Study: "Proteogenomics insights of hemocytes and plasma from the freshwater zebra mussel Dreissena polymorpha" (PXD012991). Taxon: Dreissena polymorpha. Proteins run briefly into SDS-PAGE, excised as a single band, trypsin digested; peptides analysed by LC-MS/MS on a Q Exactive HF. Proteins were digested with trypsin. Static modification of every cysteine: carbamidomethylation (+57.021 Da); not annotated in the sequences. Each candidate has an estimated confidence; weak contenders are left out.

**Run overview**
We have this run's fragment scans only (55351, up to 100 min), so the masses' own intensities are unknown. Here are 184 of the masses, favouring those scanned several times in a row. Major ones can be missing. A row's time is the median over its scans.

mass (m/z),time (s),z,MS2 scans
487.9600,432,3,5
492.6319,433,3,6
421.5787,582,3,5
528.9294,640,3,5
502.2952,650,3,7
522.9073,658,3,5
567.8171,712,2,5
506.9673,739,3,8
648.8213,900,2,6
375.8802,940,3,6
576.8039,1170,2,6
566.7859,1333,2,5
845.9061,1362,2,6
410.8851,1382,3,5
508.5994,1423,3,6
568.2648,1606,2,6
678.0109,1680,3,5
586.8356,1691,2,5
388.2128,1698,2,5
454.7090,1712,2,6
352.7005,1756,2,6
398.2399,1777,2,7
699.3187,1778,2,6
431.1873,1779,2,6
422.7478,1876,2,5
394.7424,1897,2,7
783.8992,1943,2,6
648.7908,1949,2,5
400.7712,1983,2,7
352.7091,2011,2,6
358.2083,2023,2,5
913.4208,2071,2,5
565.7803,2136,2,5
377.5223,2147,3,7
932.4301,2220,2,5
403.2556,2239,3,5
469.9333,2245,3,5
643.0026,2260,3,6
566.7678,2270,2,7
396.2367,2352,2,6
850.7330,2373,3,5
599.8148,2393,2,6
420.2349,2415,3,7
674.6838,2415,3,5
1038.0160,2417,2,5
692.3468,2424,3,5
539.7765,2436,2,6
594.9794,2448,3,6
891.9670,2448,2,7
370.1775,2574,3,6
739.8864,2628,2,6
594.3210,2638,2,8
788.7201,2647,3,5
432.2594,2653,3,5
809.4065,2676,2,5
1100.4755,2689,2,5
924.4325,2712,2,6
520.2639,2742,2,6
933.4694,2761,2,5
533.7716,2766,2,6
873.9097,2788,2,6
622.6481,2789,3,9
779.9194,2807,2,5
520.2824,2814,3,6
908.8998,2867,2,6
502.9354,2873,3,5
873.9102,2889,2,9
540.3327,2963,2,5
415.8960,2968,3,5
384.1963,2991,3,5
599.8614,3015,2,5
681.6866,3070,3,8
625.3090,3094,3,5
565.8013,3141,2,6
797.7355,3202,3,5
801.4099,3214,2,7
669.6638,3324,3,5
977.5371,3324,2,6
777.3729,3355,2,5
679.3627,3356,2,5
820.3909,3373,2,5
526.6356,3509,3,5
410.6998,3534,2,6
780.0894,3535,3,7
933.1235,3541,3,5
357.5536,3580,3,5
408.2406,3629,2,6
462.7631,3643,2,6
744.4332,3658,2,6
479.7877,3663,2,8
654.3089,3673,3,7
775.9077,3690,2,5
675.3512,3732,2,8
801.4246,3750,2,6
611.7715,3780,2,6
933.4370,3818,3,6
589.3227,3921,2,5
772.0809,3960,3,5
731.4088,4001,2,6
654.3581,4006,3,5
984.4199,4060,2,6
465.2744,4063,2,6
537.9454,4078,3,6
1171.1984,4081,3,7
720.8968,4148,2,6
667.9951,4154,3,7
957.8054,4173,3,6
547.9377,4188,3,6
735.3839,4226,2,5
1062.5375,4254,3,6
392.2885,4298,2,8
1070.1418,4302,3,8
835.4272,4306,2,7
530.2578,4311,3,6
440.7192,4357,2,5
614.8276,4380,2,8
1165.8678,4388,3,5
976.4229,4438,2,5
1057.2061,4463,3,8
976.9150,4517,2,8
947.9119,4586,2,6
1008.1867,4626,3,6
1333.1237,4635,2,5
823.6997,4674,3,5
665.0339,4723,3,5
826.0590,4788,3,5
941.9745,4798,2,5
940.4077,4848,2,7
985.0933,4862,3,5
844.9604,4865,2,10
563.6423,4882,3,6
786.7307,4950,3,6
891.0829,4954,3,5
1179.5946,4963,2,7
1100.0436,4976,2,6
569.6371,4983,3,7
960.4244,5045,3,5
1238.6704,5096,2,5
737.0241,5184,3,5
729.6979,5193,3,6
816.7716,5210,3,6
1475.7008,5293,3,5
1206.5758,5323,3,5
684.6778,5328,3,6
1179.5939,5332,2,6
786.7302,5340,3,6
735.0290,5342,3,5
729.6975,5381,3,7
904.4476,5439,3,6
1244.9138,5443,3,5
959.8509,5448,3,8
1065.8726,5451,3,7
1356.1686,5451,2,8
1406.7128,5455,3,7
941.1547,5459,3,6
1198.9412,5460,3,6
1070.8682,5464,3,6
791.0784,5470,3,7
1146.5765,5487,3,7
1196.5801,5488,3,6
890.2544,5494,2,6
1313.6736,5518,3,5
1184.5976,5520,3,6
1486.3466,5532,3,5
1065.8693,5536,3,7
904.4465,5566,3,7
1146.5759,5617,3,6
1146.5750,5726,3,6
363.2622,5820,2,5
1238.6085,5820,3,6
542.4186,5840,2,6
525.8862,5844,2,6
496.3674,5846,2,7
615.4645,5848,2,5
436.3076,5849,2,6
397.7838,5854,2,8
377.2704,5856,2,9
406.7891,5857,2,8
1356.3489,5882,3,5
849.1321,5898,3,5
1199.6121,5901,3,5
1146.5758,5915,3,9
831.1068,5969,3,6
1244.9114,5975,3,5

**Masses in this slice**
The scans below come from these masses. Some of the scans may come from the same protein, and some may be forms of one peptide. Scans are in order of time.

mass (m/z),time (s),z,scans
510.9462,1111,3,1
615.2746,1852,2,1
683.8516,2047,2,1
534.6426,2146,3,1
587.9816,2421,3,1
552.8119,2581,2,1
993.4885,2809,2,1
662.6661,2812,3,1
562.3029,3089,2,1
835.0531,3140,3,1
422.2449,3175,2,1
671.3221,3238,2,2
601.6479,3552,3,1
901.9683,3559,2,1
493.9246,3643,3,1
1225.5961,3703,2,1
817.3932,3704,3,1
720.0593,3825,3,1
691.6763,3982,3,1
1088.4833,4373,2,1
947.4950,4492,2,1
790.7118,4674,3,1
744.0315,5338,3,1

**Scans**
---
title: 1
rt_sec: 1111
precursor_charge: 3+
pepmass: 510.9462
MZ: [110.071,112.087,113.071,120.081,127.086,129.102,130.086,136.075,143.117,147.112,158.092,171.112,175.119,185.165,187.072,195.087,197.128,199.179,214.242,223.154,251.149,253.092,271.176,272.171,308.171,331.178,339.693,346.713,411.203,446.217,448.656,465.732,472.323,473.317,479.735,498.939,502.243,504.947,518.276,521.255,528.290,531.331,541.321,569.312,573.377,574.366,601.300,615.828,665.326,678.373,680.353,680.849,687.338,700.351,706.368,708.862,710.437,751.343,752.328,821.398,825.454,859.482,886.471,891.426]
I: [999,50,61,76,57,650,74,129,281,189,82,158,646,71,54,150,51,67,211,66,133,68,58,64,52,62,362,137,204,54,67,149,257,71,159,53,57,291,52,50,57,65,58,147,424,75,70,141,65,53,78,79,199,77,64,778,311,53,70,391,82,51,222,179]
Interpreted peaks:
* 110.071 = H immonium
* 112.087 = R-NH3 immonium
* 143.117 = a2
* 158.092 = y1-NH3
* 171.112 = b2
* 175.119 = y1
* 253.092 = int. HD
* 271.176 = y2-NH3
* 346.713 = y6-H2O^2+
* 411.203 = b7^2+
* 472.323 = y4
* 479.735 = b8^2+
* 504.947 = p-H2O^3+
* 521.255 = b9-H2O^2+
* 541.321 = a5
* 569.312 = b5
* 573.377 = y5
* 678.373 = a6
* 706.368 = b6
* 710.437 = y6
* 821.398 = b7
* 825.454 = y7
Best hit: GLRNQHDHTALLR
Estimated probability: 99%
Lower-ranked matches: none close
Source protein: Large ribosomal subunit protein eL33 (DPMN_140198, A0A9D4G7Q7)

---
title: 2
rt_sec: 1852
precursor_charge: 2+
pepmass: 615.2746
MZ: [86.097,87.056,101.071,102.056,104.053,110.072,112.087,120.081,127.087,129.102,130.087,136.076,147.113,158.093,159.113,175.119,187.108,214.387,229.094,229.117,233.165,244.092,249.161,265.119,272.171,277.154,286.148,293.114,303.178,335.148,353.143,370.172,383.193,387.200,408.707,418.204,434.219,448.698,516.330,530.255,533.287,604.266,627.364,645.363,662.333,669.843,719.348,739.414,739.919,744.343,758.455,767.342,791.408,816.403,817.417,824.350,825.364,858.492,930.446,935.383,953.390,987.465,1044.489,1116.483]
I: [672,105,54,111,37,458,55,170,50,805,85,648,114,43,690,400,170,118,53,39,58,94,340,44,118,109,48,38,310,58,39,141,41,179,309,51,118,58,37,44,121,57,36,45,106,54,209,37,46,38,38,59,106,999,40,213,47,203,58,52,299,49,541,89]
Interpreted peaks:
* 86.097 = L/I immonium
* 101.071 = Q immonium
* 102.056 = E immonium
* 112.087 = R-NH3 immonium
* 136.076 = Y immonium
* 158.093 = y1-NH3
* 175.119 = y1
* 249.161 = a2
* 277.154 = b2
* 286.148 = y2-NH3
* 303.178 = y2
* 418.204 = y3
* 604.266 = y5
* 767.342 = y6
* 824.350 = y7
* 935.383 = y8-H2O
* 953.390 = y8
Best hit: IYEGYADDQR
Estimated probability: 99%
Lower-ranked matches: none close
Source protein: Transient receptor potential cation channel subfamily M member 2 (DPMN_056856, A0A9D4HRW5)

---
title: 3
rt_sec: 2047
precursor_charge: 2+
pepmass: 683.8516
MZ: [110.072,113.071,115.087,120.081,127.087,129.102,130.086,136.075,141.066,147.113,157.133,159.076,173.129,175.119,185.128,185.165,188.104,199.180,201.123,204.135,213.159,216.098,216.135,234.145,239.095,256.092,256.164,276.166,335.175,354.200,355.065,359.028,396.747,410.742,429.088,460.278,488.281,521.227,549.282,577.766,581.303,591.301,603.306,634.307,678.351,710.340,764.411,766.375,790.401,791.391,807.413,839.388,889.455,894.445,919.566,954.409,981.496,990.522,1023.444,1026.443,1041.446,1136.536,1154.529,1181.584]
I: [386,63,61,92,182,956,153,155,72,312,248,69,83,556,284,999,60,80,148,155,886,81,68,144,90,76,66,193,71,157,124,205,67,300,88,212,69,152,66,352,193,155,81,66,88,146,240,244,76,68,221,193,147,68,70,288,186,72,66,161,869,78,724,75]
Interpreted peaks:
* 129.102 = y1-H2O
* 130.086 = y1-NH3
* 136.075 = Y immonium
* 147.113 = y1
* 173.129 = int. LS-CO
* 185.165 = a2
* 201.123 = int. LS
* 213.159 = b2
* 521.227 = y8^2+
* 577.766 = y9^2+
* 581.303 = y4
* 634.307 = y10^2+
* 710.340 = y5
* 839.388 = y6
* 954.409 = y7
* 1023.444 = y8-H2O
* 1041.446 = y8
* 1154.529 = y9
Best hit: VLLSDEEYRDK
Estimated probability: 90%
Lower-ranked matches: none close
Source protein: Transglutaminase-like domain-containing protein (DPMN_180250, A0A9D4EDV7)

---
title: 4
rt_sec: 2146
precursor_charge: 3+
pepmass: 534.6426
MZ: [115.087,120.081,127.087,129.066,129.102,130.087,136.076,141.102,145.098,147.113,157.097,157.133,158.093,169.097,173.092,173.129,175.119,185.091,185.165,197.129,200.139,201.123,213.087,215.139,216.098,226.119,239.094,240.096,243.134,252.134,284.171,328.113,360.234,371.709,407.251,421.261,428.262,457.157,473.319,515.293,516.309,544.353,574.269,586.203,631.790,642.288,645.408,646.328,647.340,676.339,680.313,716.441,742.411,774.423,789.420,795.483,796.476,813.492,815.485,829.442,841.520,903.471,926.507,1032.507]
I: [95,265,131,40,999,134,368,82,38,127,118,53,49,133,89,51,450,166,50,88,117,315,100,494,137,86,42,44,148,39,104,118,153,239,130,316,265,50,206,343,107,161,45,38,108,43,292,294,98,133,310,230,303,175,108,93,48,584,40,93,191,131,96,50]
Interpreted peaks:
* 120.081 = F immonium
* 158.093 = y1-NH3
* 175.119 = y1
* 200.139 = b2
* 360.234 = y3
* 407.251 = y8^2+
* 473.319 = y4
* 544.353 = y5
* 645.408 = y6
* 676.339 = b6
* 716.441 = y7
* 789.420 = b7
* 795.483 = y8-H2O
* 796.476 = y8-NH3
* 813.492 = y8
Best hit: AKFNTNLPATAIGKR
Estimated probability: 98%
Lower-ranked matches: none close
Source protein: Large ribosomal subunit protein eL33 (DPMN_140198, A0A9D4G7Q7)
Looks chimeric with: LEPDDEEKMSPVGR/3 at m/z 534.59, with b2 243.134, y4 428.262, y5 515.293, y7 774.423, y8 903.471, y9 1032.507

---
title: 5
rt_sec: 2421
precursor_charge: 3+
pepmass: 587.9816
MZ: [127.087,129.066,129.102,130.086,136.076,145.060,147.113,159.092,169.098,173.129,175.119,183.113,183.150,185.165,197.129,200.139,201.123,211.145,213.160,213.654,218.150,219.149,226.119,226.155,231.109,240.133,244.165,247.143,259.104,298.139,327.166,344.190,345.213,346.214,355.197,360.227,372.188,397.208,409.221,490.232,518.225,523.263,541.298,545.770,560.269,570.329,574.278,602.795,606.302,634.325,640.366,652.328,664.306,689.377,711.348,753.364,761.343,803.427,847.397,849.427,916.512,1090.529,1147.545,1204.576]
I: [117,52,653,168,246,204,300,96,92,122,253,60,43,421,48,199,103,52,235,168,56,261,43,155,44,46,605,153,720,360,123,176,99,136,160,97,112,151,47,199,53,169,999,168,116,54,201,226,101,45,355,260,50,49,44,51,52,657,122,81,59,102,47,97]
Interpreted peaks:
* 129.102 = y1-H2O
* 130.086 = y1-NH3
* 147.113 = y1
* 185.165 = a2
* 200.139 = y2-H2O
* 201.123 = y2-NH3
* 213.160 = b2
* 218.150 = y2
* 346.214 = int. FVV
* 360.227 = b3
* 541.298 = b12-NH3^2+
* 545.770 = y11^2+
* 574.278 = y12^2+
* 602.795 = y13^2+
* 652.328 = y14^2+
* 664.306 = y6
* 849.427 = y8
* 1090.529 = y11
* 1147.545 = y12
* 1204.576 = y13
Best hit: VIFVVGGPGSGKGTQCAK
Estimated probability: 99%
Lower-ranked matches: none close
Source protein: adenylate kinase (DPMN_152544, A0A9D4FHM8)
Looks chimeric with: SGNIYVPAEPK/2 at m/z 587.81, with b2 145.060, y2 244.165, b3 259.104, b4 372.188, y6 640.366, y7 803.427, y8 916.512

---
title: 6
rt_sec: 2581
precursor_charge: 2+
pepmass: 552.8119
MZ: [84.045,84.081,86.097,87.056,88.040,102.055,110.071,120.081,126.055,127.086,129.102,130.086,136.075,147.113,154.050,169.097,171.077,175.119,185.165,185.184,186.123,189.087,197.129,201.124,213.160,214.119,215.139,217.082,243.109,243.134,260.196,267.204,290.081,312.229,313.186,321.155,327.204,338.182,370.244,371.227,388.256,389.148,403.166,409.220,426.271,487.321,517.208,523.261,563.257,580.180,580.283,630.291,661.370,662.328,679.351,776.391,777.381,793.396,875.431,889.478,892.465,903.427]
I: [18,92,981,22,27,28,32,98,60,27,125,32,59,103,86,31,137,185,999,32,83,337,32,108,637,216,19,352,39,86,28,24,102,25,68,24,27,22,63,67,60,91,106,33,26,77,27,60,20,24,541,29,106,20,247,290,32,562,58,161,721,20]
Interpreted peaks:
* 86.097 = L/I immonium
* 87.056 = N immonium
* 136.075 = Y immonium
* 175.119 = y1
* 185.165 = a2
* 186.123 = int. VN-CO
* 213.160 = b2
* 214.119 = int. VN
* 243.109 = int. GNA
* 312.229 = b3
* 313.186 = int. VNV
* 321.155 = y2-NH3
* 327.204 = int. IVN
* 338.182 = y2
* 409.220 = y3
* 426.271 = b4
* 523.261 = y4
* 563.257 = y5-NH3
* 580.283 = y5
* 662.328 = y6-NH3
* 679.351 = y6
* 793.396 = y7
* 875.431 = y8-NH3
* 892.465 = y8
Best hit: VIVNVGNAYR
Estimated probability: 75%
Lower-ranked matches: none close

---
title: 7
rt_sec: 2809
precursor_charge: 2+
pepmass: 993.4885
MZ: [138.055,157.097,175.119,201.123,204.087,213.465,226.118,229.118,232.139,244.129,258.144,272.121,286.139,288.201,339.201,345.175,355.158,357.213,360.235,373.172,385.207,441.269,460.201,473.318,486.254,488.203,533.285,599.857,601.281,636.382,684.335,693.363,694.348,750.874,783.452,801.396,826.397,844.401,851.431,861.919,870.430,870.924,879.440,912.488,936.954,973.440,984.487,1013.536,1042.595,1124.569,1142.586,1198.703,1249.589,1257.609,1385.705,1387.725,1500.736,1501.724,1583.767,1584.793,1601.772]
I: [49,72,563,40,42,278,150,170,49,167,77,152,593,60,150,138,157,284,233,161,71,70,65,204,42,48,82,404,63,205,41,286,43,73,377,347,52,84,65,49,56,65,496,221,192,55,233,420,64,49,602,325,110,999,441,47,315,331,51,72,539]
Interpreted peaks:
* 157.097 = int. GV
* 175.119 = y1
* 201.123 = a2
* 229.118 = b2
* 244.129 = int. DK
* 258.144 = a3
* 272.121 = int. DGV
* 286.139 = b3
* 345.175 = int. TDK
* 355.158 = int. KDE-H2O
* 357.213 = a4
* 360.235 = y3
* 373.172 = int. KDE
* 385.207 = b4
* 460.201 = int. TDKD
* 473.318 = y4
* 486.254 = b5
* 601.281 = b6
* 636.382 = y5
* 693.363 = y11^2+
* 750.874 = y12^2+
* 783.452 = y6
* 801.396 = y13^2+
* 826.397 = b8-H2O
* 844.401 = b8
* 870.430 = y15-H2O^2+
* 870.924 = y15-NH3^2+
* 879.440 = y15^2+
* 912.488 = y7
* 936.954 = y16^2+
* 973.440 = b9
* 984.487 = p-H2O^2+
* 1013.536 = y8
* 1124.569 = y9-H2O
* 1142.586 = y9
* 1257.609 = y10
* 1385.705 = y11
* 1500.736 = y12
* 1583.767 = y13-H2O
* 1601.772 = y13
Best hit: IDGVTDKDETEFYLGKR
Estimated probability: 90%
Lower-ranked matches: none close
Source protein: Large ribosomal subunit protein eL33 (DPMN_140198, A0A9D4G7Q7)

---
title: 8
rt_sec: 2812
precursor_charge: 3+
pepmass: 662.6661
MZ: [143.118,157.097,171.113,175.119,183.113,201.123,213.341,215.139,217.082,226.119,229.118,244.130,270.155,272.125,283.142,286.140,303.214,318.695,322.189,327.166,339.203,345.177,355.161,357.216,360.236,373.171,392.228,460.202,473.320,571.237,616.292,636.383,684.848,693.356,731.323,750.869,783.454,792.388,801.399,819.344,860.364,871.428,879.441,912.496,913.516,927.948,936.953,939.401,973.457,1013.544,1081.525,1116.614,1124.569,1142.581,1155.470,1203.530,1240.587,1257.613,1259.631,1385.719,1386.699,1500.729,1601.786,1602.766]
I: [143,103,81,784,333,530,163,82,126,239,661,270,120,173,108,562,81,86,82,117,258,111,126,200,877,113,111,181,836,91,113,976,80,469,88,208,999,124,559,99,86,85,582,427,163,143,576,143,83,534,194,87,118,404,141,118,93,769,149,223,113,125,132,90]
The same neutral mass as scan 7, in a different charge state and at about the same time. Recurring here: scan 7's y11, y11^2+, y12, y12^2+, y13, y13^2+, y15^2+ and y16^2+.
Interpreted peaks:
* 143.118 = int. LG-CO
* 157.097 = int. GV
* 171.113 = int. LG
* 175.119 = y1
* 201.123 = a2
* 217.082 = int. TD
* 229.118 = b2
* 244.130 = int. DK
* 272.125 = int. DGV
* 286.140 = b3
* 303.214 = y2
* 318.695 = y5^2+
* 327.166 = int. TDK-H2O
* 345.177 = int. TDK
* 355.161 = int. KDE-H2O
* 360.236 = y3
* 373.171 = int. KDE
* 392.228 = y6^2+
* 460.202 = int. TDKD
* 473.320 = y4
* 636.383 = y5
* 684.848 = y11-NH3^2+
* 693.356 = y11^2+
* 750.869 = y12^2+
* 783.454 = y6
* 792.388 = y13-H2O^2+
* 801.399 = y13^2+
* 879.441 = y15^2+
* 912.496 = y7
* 927.948 = y16-H2O^2+
* 936.953 = y16^2+
* 973.457 = b9
* 1013.544 = y8
* 1124.569 = y9-H2O
* 1142.581 = y9
* 1203.530 = b11
* 1240.587 = y10-NH3
* 1257.613 = y10
* 1385.719 = y11
* 1500.729 = y12
* 1601.786 = y13
Best hit: IDGVTDKDETEFYLGKR
Estimated probability: 99%
Lower-ranked matches: none close
Source protein: Large ribosomal subunit protein eL33 (DPMN_140198, A0A9D4G7Q7)

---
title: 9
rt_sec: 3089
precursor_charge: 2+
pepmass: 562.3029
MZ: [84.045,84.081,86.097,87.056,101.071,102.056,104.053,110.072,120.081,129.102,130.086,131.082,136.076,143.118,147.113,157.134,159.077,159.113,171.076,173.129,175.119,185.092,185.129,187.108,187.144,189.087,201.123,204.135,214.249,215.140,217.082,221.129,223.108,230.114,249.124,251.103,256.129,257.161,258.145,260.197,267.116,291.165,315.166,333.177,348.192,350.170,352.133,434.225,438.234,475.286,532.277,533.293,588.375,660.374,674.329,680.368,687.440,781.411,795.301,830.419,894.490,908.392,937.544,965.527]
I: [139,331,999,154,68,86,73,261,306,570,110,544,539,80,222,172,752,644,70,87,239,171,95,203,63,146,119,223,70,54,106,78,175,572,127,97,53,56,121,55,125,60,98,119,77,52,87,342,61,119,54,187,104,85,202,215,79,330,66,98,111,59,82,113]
Interpreted peaks:
* 84.045 = E-H2O immonium
* 84.081 = K-NH3 immonium
* 86.097 = L/I immonium
* 102.056 = E immonium
* 120.081 = F immonium
* 129.102 = y1-H2O
* 130.086 = y1-NH3
* 131.082 = a2
* 147.113 = y1
* 157.134 = int. AL-CO
* 159.077 = b2
* 173.129 = int. VT-CO
* 185.129 = int. AL
* 187.108 = y2-NH3
* 187.144 = int. LT-CO
* 201.123 = int. VT
* 204.135 = y2
* 215.140 = int. LT
* 221.129 = int. TF-CO
* 230.114 = b3
* 249.124 = int. TF
* 258.145 = y5-H2O^2+
* 315.166 = y3-H2O
* 333.177 = y3
* 348.192 = int. TFV
* 434.225 = y4
* 533.293 = y5
* 680.368 = y6
* 781.411 = y7
* 894.490 = y8
* 965.527 = y9
Best hit: SAALTFVTEGK
Estimated probability: 99%
Lower-ranked matches: none close
Source protein: Transglutaminase-like domain-containing protein (DPMN_180250, A0A9D4EDV7)

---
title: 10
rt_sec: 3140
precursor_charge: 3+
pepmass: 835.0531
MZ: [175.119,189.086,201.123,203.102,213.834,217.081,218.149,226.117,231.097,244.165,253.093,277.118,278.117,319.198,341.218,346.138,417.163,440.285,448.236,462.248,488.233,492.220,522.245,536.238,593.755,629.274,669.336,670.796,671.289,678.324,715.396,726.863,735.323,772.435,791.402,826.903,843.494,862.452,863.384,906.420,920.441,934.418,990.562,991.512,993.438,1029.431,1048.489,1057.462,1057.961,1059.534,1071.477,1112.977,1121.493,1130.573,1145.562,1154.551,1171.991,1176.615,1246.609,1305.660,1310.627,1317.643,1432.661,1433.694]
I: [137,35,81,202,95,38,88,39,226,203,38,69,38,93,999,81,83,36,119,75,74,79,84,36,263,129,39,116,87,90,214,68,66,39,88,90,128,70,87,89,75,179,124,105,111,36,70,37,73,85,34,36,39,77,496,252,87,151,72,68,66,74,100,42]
Interpreted peaks:
* 175.119 = y1
* 462.248 = y4
* 492.220 = b4
* 536.238 = b9^2+
* 593.755 = b10^2+
* 629.274 = b11^2+
* 670.796 = b12-H2O^2+
* 671.289 = b12-NH3^2+
* 678.324 = y6
* 735.323 = b6
* 791.402 = y7
* 863.384 = b7
* 906.420 = a8
* 920.441 = y8
* 934.418 = b8
* 1071.477 = b9
* 1145.562 = y10
* 1246.609 = y11
* 1317.643 = y12
* 1432.661 = y13
Best hit: GRYDGWQAHDATPQELSEGVMR
Estimated probability: 99%
Lower-ranked matches: none close
Source protein: Transglutaminase-like domain-containing protein (DPMN_180250, A0A9D4EDV7)
Looks chimeric with: DTFEGEFKGPIETAK/2 at m/z 834.91, with b2 217.081, y2 218.149, y3 319.198, y7 715.396, y8 843.494, y9 990.562, y12 1305.660

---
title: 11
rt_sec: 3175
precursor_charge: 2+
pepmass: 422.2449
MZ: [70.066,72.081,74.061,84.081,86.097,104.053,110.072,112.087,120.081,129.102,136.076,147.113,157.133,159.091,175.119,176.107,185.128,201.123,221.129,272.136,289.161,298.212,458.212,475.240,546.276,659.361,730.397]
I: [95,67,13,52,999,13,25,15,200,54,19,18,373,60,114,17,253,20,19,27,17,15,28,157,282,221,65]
Interpreted peaks:
* 86.097 = L/I immonium
* 112.087 = R-NH3 immonium
* 157.133 = a2
* 159.091 = W immonium
* 175.119 = y1
* 185.128 = b2
* 272.136 = y2-NH3
* 289.161 = y2
* 298.212 = b3
* 458.212 = y3-NH3
* 475.240 = y3
* 546.276 = y4
* 659.361 = y5
* 730.397 = y6
Best hit: LALAWNR
Estimated probability: 99%
Lower-ranked matches: none close
Source protein: Transient receptor potential cation channel subfamily M member 2 (DPMN_056856, A0A9D4HRW5)

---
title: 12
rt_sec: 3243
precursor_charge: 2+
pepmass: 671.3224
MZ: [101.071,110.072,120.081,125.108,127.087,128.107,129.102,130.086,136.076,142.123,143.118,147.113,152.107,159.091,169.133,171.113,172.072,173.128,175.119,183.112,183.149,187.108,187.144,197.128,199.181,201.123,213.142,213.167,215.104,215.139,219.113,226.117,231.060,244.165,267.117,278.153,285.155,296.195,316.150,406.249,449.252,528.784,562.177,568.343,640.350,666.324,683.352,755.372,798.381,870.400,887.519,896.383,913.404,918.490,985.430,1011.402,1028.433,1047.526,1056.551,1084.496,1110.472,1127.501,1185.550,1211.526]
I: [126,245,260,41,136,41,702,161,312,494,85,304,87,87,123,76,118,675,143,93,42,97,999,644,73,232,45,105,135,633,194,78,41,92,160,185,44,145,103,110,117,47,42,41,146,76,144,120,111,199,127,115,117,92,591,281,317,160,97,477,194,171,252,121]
Interpreted peaks:
* 136.076 = Y immonium
* 175.119 = y1
* 267.117 = a2
* 918.490 = y8
* 1047.526 = y9
Best hit: YMEDSVELTVR
Estimated probability: 50%
Lower-ranked matches: none close
Source protein: Transient receptor potential cation channel subfamily M member 2 (DPMN_056856, A0A9D4HRW5), if the peptide is right

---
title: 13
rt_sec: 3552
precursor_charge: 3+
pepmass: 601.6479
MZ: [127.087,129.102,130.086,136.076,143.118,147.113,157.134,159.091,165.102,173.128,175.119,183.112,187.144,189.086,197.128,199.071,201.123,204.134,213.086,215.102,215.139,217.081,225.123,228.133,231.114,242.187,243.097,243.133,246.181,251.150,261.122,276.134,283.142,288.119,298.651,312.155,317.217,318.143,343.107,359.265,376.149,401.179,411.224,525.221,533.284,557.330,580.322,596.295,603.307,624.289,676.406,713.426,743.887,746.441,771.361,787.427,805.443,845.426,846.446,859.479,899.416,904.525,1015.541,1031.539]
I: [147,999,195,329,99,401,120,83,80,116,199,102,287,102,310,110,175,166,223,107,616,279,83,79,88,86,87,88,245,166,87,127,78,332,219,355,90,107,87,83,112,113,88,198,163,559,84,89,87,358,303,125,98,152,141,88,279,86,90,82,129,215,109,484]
Interpreted peaks:
* 129.102 = y1-H2O
* 130.086 = y1-NH3
* 136.076 = Y immonium
* 147.113 = y1
* 246.181 = y2
* 251.150 = b2
* 318.143 = int. GPY
* 359.265 = y3
* 525.221 = b4
* 596.295 = a5
* 624.289 = b5
* 676.406 = y6
* 771.361 = b6
* 787.427 = y7-H2O
* 805.443 = y7
* 845.426 = y14^2+
* 899.416 = b7
* 904.525 = y8
* 1015.541 = y9-NH3
Best hit: LHNCVFQVEGPYIVK
Estimated probability: 99%
Lower-ranked matches: none close
Source protein: Transglutaminase-like domain-containing protein (DPMN_180250, A0A9D4EDV7)

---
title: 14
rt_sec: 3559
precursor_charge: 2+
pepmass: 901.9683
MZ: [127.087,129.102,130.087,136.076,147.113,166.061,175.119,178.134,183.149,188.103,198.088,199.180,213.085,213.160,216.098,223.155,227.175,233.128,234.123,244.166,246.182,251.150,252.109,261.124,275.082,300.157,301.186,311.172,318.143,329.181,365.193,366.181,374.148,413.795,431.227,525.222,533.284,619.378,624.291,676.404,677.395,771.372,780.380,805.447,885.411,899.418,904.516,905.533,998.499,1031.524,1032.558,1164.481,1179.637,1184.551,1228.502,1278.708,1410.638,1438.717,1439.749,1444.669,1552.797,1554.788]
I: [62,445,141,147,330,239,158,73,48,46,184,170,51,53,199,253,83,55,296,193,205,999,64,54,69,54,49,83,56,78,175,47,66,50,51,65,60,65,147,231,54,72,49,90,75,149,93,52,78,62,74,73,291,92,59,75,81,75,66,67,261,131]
The same neutral mass as scan 13, in a different charge state and at about the same time. Shared peaks include that scan's b5, b6, b7, y1, y2, y6, y7 and y8.
Interpreted peaks:
* 129.102 = y1-H2O
* 130.087 = y1-NH3
* 136.076 = Y immonium
* 147.113 = y1
* 213.160 = int. IV
* 223.155 = a2
* 233.128 = int. PY-CO
* 246.182 = y2
* 251.150 = b2
* 252.109 = int. HN
* 261.124 = int. PY
* 275.082 = int. NC
* 318.143 = int. GPY
* 365.193 = b3
* 374.148 = int. NCV
* 431.227 = int. GPYI
* 525.222 = b4
* 619.378 = y5
* 624.291 = b5
* 676.404 = y6
* 771.372 = b6
* 805.447 = y7
* 899.418 = b7
* 904.516 = y8
* 998.499 = b8
* 1032.558 = y9
* 1179.637 = y10
* 1184.551 = b10
* 1278.708 = y11
* 1438.717 = y12
* 1444.669 = b12
* 1552.797 = y13
Best hit: LHNCVFQVEGPYIVK
Estimated probability: 99%
Lower-ranked matches: none close
Source protein: Transglutaminase-like domain-containing protein (DPMN_180250, A0A9D4EDV7)

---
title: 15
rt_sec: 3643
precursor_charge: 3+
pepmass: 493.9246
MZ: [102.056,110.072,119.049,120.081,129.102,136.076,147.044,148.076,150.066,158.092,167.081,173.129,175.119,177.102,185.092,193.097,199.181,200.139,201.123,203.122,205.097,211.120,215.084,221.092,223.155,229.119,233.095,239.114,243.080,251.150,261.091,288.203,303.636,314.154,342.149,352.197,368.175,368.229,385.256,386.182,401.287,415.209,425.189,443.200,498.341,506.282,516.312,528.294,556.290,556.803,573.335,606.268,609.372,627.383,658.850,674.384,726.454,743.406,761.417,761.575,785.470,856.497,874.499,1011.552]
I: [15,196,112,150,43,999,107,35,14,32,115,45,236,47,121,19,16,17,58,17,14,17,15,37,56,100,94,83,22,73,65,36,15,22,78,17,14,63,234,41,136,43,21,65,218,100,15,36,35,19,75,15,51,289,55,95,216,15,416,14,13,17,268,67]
Interpreted peaks:
* 110.072 = H immonium
* 120.081 = F immonium
* 136.076 = Y immonium
* 158.092 = y1-NH3
* 173.129 = int. LS-CO
* 175.119 = y1
* 177.102 = int. GF-CO
* 193.097 = a2
* 201.123 = int. LS
* 205.097 = int. GF
* 211.120 = int. TH-CO
* 221.092 = b2
* 223.155 = int. HL-CO
* 229.119 = int. DL
* 239.114 = int. TH
* 251.150 = int. HL
* 288.203 = y2
* 303.636 = b5^2+
* 352.197 = int. THL
* 368.175 = int. FTH-H2O
* 386.182 = int. FTH
* 401.287 = y3
* 443.200 = int. GFTH
* 506.282 = y9^2+
* 516.312 = y4
* 556.803 = y10^2+
* 573.335 = y5
* 606.268 = b5
* 658.850 = y12^2+
* 674.384 = y6
* 743.406 = y7-H2O
* 761.417 = y7
* 856.497 = y8-H2O
* 874.499 = y8
* 1011.552 = y9
Best hit: YGFTHLSTGDLLR
Estimated probability: 99%
Lower-ranked matches: none close
Source protein: adenylate kinase (DPMN_152544, A0A9D4FHM8)

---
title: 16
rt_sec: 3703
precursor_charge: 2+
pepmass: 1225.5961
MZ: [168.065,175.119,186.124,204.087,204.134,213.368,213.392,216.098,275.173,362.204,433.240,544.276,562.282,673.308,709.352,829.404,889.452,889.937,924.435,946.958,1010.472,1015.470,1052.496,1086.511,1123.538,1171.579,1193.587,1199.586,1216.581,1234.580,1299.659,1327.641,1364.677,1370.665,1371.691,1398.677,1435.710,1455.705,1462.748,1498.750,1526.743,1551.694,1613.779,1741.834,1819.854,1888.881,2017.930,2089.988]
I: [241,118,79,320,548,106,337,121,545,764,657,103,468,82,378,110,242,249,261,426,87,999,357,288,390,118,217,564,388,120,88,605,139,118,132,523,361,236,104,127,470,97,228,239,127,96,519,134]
Interpreted peaks:
* 186.124 = y2-H2O
* 204.134 = y2
* 216.098 = int. SQ
* 275.173 = y3
* 362.204 = y4
* 433.240 = y5
* 544.276 = y6-H2O
* 562.282 = y6
* 673.308 = b6
* 709.352 = y7
* 829.404 = b7
* 889.452 = y18^2+
* 924.435 = y9
* 946.958 = y19^2+
* 1015.470 = b9
* 1052.496 = y11
* 1086.511 = b10
* 1123.538 = y12
* 1199.586 = b11
* 1216.581 = p-H2O^2+
* 1234.580 = y13-NH3
* 1299.659 = a12
* 1327.641 = b12
* 1364.677 = y14
* 1398.677 = b13
* 1435.710 = y15
* 1455.705 = b14
* 1498.750 = a15
* 1526.743 = b15
* 1613.779 = b16
* 1741.834 = b17
* 1888.881 = b18
* 2017.930 = b19
Best hit: ISELDDRADALQAGASQFEASAGK
Estimated probability: 99%
Lower-ranked matches: none close
Source protein: V-SNARE coiled-coil homology domain-containing protein (DPMN_119540, A0A9D4JMV4)

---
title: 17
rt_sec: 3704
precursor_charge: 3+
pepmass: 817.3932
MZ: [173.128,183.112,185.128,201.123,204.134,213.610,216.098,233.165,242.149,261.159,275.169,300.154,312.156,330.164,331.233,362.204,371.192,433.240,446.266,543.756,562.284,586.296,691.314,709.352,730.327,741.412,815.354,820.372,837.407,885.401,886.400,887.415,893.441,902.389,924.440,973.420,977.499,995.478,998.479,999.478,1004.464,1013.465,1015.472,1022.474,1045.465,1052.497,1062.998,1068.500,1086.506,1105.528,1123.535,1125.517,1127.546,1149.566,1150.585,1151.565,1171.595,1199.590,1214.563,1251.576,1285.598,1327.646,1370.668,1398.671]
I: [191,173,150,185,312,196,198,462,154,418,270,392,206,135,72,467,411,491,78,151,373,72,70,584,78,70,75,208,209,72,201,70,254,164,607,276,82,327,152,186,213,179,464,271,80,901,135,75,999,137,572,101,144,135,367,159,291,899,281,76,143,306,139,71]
The same neutral mass as scan 16, in a different charge state and at about the same time. Shared peaks include scan 16's y3, y4, y5, y6, y7, y9, y11 and y12.
Interpreted peaks:
* 173.128 = a2
* 183.112 = b2-H2O
* 185.128 = int. AL
* 201.123 = b2
* 204.134 = y2
* 216.098 = int. SQ
* 242.149 = int. LQ
* 275.169 = y3
* 300.154 = int. DAL
* 312.156 = b3-H2O
* 330.164 = b3
* 362.204 = y4
* 371.192 = int. ADAL
* 433.240 = y5
* 543.756 = b10^2+
* 562.284 = y6
* 709.352 = y7
* 820.372 = y8-NH3
* 837.407 = y8
* 924.440 = y9
* 995.478 = y10
* 1004.464 = y20^2+
* 1015.472 = b9
* 1052.497 = y11
* 1068.500 = b10-H2O
* 1086.506 = b10
* 1105.528 = y12-H2O
* 1123.535 = y12
* 1125.517 = y22^2+
* 1171.595 = a11
* 1199.590 = b11
* 1327.646 = b12
* 1398.671 = b13
Best hit: ISELDDRADALQAGASQFEASAGK
Estimated probability: 90%
Lower-ranked matches: none close
Source protein: V-SNARE coiled-coil homology domain-containing protein (DPMN_119540, A0A9D4JMV4)

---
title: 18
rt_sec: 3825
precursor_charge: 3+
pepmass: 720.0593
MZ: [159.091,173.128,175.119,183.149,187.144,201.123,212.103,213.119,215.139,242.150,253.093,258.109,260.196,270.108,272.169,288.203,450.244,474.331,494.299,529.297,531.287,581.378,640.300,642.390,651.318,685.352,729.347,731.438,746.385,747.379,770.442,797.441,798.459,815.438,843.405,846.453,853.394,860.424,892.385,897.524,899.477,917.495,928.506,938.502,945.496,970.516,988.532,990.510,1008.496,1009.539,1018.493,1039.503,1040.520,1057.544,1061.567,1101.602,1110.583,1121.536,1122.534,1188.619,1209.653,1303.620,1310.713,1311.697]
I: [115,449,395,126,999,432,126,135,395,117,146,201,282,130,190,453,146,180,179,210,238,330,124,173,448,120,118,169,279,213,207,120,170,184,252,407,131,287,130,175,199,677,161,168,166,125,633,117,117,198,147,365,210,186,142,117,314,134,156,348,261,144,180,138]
Interpreted peaks:
* 187.144 = y3^2+
* 215.139 = b2
* 258.109 = int. AAD
* 260.196 = y2
* 450.244 = b8^2+
* 474.331 = y4
* 529.297 = b5
* 642.390 = b6
* 731.438 = y6
* 770.442 = b7
* 815.438 = y15^2+
* 846.453 = y7
* 899.477 = b8
* 917.495 = y8
* 970.516 = b9
* 988.532 = y9
* 1040.520 = b10-NH3
* 1057.544 = b10
* 1101.602 = y10
Best hit: TLKGEIQEASLAADQETILK
Estimated probability: 99%
Lower-ranked matches: none close
Source protein: Transglutaminase-like domain-containing protein (DPMN_180250, A0A9D4EDV7)
Looks chimeric with: KTVTAMDVVYALK/2 at m/z 719.91, with y4 494.299, y8 938.502, y9 1009.539, y10 1110.583, y11 1209.653

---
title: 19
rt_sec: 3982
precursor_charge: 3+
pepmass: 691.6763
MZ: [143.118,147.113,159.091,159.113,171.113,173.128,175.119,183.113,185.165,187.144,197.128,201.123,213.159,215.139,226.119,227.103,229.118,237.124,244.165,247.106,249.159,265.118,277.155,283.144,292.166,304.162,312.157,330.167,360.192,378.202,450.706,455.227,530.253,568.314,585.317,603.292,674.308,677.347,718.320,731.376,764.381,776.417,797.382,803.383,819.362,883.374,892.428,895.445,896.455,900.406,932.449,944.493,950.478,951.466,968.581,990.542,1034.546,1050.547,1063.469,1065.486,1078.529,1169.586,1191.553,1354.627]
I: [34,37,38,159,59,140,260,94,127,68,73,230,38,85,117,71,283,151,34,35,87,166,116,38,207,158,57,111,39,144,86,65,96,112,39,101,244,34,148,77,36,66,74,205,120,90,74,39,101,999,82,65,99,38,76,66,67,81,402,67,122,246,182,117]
Interpreted peaks:
* 175.119 = y1
* 187.144 = int. IT-CO
* 197.128 = int. IT-H2O
* 201.123 = a2
* 215.139 = int. IT
* 227.103 = int. PE
* 229.118 = b2
* 237.124 = int. TY-CO
* 247.106 = int. TY-H2O
* 249.159 = int. YL-CO
* 265.118 = int. TY
* 277.155 = int. YL
* 292.166 = int. YK
* 304.162 = y2
* 312.157 = int. DIT-H2O
* 330.167 = int. DIT
* 360.192 = int. ITY-H2O
* 378.202 = int. ITY
* 450.706 = y8^2+
* 455.227 = int. YKY
* 530.253 = y4
* 568.314 = int. YLYK
* 674.308 = y6
* 883.374 = y8-NH3
* 900.406 = y8
* 1063.469 = y9
* 1191.553 = y10
* 1354.627 = y11
Best hit: LDITYLYKYPEGSPEER
Estimated probability: 95%
Lower-ranked matches: none close
Source protein: Transglutaminase-like domain-containing protein (DPMN_180250, A0A9D4EDV7)

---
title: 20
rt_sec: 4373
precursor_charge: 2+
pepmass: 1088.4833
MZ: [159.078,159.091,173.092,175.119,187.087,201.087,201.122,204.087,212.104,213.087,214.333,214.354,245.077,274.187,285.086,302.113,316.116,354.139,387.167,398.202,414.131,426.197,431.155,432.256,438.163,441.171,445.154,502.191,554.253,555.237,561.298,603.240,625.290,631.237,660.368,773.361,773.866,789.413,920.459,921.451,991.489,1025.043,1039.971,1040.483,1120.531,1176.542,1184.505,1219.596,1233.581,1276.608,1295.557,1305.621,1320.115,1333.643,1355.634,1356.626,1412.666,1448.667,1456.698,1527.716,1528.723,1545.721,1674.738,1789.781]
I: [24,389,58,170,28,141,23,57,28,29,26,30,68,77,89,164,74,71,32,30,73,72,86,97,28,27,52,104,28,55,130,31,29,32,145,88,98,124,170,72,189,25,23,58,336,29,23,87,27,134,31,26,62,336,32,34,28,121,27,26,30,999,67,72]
Interpreted peaks:
* 159.078 = int. SA
* 159.091 = W immonium
* 173.092 = a2
* 175.119 = y1
* 201.087 = b2
* 213.087 = int. PD
* 245.077 = int. DE
* 274.187 = y2
* 302.113 = int. WD
* 387.167 = b3
* 426.197 = int. PDGGV
* 431.155 = int. EWD
* 432.256 = y4
* 502.191 = b4
* 555.237 = int. PDGGVE
* 561.298 = y5
* 603.240 = a5
* 631.237 = b5
* 660.368 = y6
* 773.361 = y15^2+
* 773.866 = y15^2+ iso1
* 789.413 = y7
* 920.459 = y8
* 991.489 = y9
* 1120.531 = y10
* 1219.596 = y11
* 1276.608 = y12
* 1333.643 = y13
* 1448.667 = y14
* 1527.716 = y15-H2O
* 1528.723 = y15-H2O iso1
* 1545.721 = y15
* 1674.738 = y16
* 1789.781 = y17
Best hit: AEWDEPDGGVEAMEVESAVR
Estimated probability: 99%
Lower-ranked matches: none close
Source protein: Transglutaminase-like domain-containing protein (DPMN_180250, A0A9D4EDV7)
Looks chimeric with: SEHSLASSLSSVGPITVAADCSDRGFMYYR/3 at m/z 1088.51, with b3 354.139, b4 441.171, b5 554.253, b6 625.290

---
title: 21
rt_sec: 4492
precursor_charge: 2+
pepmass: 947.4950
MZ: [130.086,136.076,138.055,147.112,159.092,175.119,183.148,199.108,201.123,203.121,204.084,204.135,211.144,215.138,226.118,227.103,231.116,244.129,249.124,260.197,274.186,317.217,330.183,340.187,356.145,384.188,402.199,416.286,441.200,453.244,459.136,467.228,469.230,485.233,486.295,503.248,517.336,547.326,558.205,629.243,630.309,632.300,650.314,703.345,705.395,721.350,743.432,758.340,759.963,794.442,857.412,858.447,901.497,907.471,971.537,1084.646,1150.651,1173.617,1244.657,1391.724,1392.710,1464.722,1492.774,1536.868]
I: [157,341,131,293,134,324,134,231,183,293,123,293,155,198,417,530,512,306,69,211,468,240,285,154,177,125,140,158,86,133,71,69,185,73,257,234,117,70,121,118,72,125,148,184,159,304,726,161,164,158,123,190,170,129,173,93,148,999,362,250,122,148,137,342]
Interpreted peaks:
* 130.086 = y1-NH3
* 147.112 = y1
* 204.135 = y2
* 317.217 = y3
* 356.145 = int. PEE
* 384.188 = b4-H2O
* 402.199 = b4
* 416.286 = y4
* 469.230 = int. PEEI
* 485.233 = b5-H2O
* 503.248 = b5
* 547.326 = y5
* 632.300 = b6-H2O
* 650.314 = b6
* 703.345 = b7-H2O
* 705.395 = y7
* 721.350 = b7
* 1173.617 = y11
* 1244.657 = y12
* 1391.724 = y13
* 1492.774 = y14
Best hit: GTDKTFAPEEISAMVLGK
Estimated probability: 90%
Lower-ranked matches: none close
Source protein: Uncharacterized protein (DPMN_156142, A0A9D4FP92)

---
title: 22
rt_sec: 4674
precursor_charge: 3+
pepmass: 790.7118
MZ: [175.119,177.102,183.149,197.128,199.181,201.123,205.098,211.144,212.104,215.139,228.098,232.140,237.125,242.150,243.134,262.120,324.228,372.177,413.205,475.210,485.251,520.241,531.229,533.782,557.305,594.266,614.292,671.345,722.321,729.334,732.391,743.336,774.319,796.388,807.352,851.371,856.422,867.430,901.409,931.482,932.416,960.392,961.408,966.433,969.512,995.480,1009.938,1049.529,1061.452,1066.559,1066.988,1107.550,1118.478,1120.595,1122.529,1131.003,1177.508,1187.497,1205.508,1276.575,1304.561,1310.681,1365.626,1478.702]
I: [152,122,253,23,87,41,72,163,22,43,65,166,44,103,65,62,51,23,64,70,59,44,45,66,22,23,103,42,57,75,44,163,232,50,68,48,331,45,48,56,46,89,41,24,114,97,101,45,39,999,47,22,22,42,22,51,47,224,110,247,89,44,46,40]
Interpreted peaks:
* 175.119 = y1
* 183.149 = int. PI-CO
* 197.128 = int. VP
* 211.144 = int. PI
* 215.139 = int. IE-CO
* 243.134 = int. IE
* 324.228 = int. PII
* 372.177 = y5^2+
* 475.210 = b4
* 485.251 = y3
* 531.229 = b9^2+
* 533.782 = y8^2+
* 614.292 = y4
* 743.336 = y5
* 774.319 = b7
* 856.422 = y6
* 960.392 = b8
* 969.512 = y7
* 1049.529 = y8-NH3
* 1061.452 = b9
* 1066.559 = y8
* 1118.478 = b10
* 1177.508 = a11
* 1187.497 = b11-H2O
* 1205.508 = b11
* 1276.575 = a12
* 1304.561 = b12
Best hit: GCTRPSDWTGSVPIIEEFYR
Estimated probability: 99%
Lower-ranked matches: none close
Source protein: Transglutaminase-like domain-containing protein (DPMN_180250, A0A9D4EDV7)

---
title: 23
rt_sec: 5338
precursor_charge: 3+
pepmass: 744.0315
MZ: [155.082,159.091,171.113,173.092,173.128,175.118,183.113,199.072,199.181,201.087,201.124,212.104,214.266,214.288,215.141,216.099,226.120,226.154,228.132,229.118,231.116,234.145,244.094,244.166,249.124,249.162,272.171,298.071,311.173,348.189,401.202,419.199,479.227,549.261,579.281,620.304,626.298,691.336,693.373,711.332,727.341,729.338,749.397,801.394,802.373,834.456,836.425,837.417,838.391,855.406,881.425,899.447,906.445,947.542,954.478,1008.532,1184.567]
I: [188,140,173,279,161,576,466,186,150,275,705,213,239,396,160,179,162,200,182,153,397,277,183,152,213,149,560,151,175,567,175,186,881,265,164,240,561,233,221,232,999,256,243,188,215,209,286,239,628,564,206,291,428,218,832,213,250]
Interpreted peaks:
* 171.113 = int. AV
* 173.092 = int. AE-CO
* 173.128 = a2
* 183.113 = b2-H2O
* 201.087 = int. AE
* 201.124 = b2
* 228.132 = int. VQ
* 229.118 = int. EV
* 231.116 = y4-H2O^2+
* 234.145 = y2
* 244.094 = int. EGG
* 244.166 = a3
* 249.124 = int. FT
* 348.189 = y3
* 401.202 = b4
* 419.199 = y7-H2O^2+
* 479.227 = y4
* 626.298 = y5
* 711.332 = b8-H2O
* 727.341 = y6
* 729.338 = b8
* 838.391 = y7-NH3
* 855.406 = y7
* 881.425 = b10-H2O
* 899.447 = b10
* 906.445 = y17-H2O^2+
* 954.478 = y8
* 1184.567 = y10
Best hit: ISAEGGVDAVFTEVQTFMNSK
Estimated probability: 99%
Lower-ranked matches: none close
Source protein: adenylate kinase (DPMN_152544, A0A9D4FHM8)

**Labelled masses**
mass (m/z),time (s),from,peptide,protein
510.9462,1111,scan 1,GLRNQHDHTALLR,Large ribosomal subunit protein eL33 (A0A9D4G7Q7)
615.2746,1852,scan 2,IYEGYADDQR,Transient receptor potential cation channel subfamily M member 2 (A0A9D4HRW5)
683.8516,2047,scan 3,VLLSDEEYRDK,Transglutaminase-like domain-containing protein (A0A9D4EDV7)
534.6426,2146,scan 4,AKFNTNLPATAIGKR,Large ribosomal subunit protein eL33 (A0A9D4G7Q7)
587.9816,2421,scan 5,VIFVVGGPGSGKGTQCAK,adenylate kinase (A0A9D4FHM8)
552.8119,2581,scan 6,VIVNVGNAYR (uncertain),-
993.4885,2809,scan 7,IDGVTDKDETEFYLGKR,Large ribosomal subunit protein eL33 (A0A9D4G7Q7)
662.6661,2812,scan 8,IDGVTDKDETEFYLGKR,Large ribosomal subunit protein eL33 (A0A9D4G7Q7)
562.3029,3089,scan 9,SAALTFVTEGK,Transglutaminase-like domain-containing protein (A0A9D4EDV7)
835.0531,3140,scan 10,GRYDGWQAHDATPQELSEGVMR,Transglutaminase-like domain-containing protein (A0A9D4EDV7)
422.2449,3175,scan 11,LALAWNR,Transient receptor potential cation channel subfamily M member 2 (A0A9D4HRW5)
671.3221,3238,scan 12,YMEDSVELTVR (uncertain),"Transient receptor potential cation channel subfamily M member 2 (A0A9D4HRW5), if the peptide is right"
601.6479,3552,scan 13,LHNCVFQVEGPYIVK,Transglutaminase-like domain-containing protein (A0A9D4EDV7)
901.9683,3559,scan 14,LHNCVFQVEGPYIVK,Transglutaminase-like domain-containing protein (A0A9D4EDV7)
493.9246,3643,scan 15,YGFTHLSTGDLLR,adenylate kinase (A0A9D4FHM8)
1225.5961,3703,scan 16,ISELDDRADALQAGASQFEASAGK,V-SNARE coiled-coil homology domain-containing protein (A0A9D4JMV4)
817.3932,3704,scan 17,ISELDDRADALQAGASQFEASAGK,V-SNARE coiled-coil homology domain-containing protein (A0A9D4JMV4)
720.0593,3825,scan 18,TLKGEIQEASLAADQETILK,Transglutaminase-like domain-containing protein (A0A9D4EDV7)
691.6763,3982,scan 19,LDITYLYKYPEGSPEER,Transglutaminase-like domain-containing protein (A0A9D4EDV7)
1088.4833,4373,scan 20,AEWDEPDGGVEAMEVESAVR,Transglutaminase-like domain-containing protein (A0A9D4EDV7)
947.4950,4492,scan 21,GTDKTFAPEEISAMVLGK,Uncharacterized protein (A0A9D4FP92)
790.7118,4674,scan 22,GCTRPSDWTGSVPIIEEFYR,Transglutaminase-like domain-containing protein (A0A9D4EDV7)
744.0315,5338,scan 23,ISAEGGVDAVFTEVQTFMNSK,adenylate kinase (A0A9D4FHM8)

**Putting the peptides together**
- Scans 1, 4, 7 and 8: 3 peptides of Large ribosomal subunit protein eL33 (DPMN_140198, A0A9D4G7Q7). These scans cover residues 30-59 and 100-114 of its 124 residues.
- Scans 2 and 11: 2 peptides of Transient receptor potential cation channel subfamily M member 2 (DPMN_056856, A0A9D4HRW5). These scans cover residues 813-819 and 1903-1912 of its 1978 residues. Scan 12 may belong here too.
- Scans 3, 9, 10, 13, 14, 18, 19, 20 and 22: 8 peptides of Transglutaminase-like domain-containing protein (DPMN_180250, A0A9D4EDV7). These scans cover residues 25-46, 290-309, 392-413, 480-496, 573-592, 666-680 and 736-755 of its 839 residues.
- Scans 5, 15 and 23: 3 peptides of adenylate kinase (DPMN_152544, A0A9D4FHM8). These scans cover residues 47-59, 221-238 and 384-404 of its 406 residues.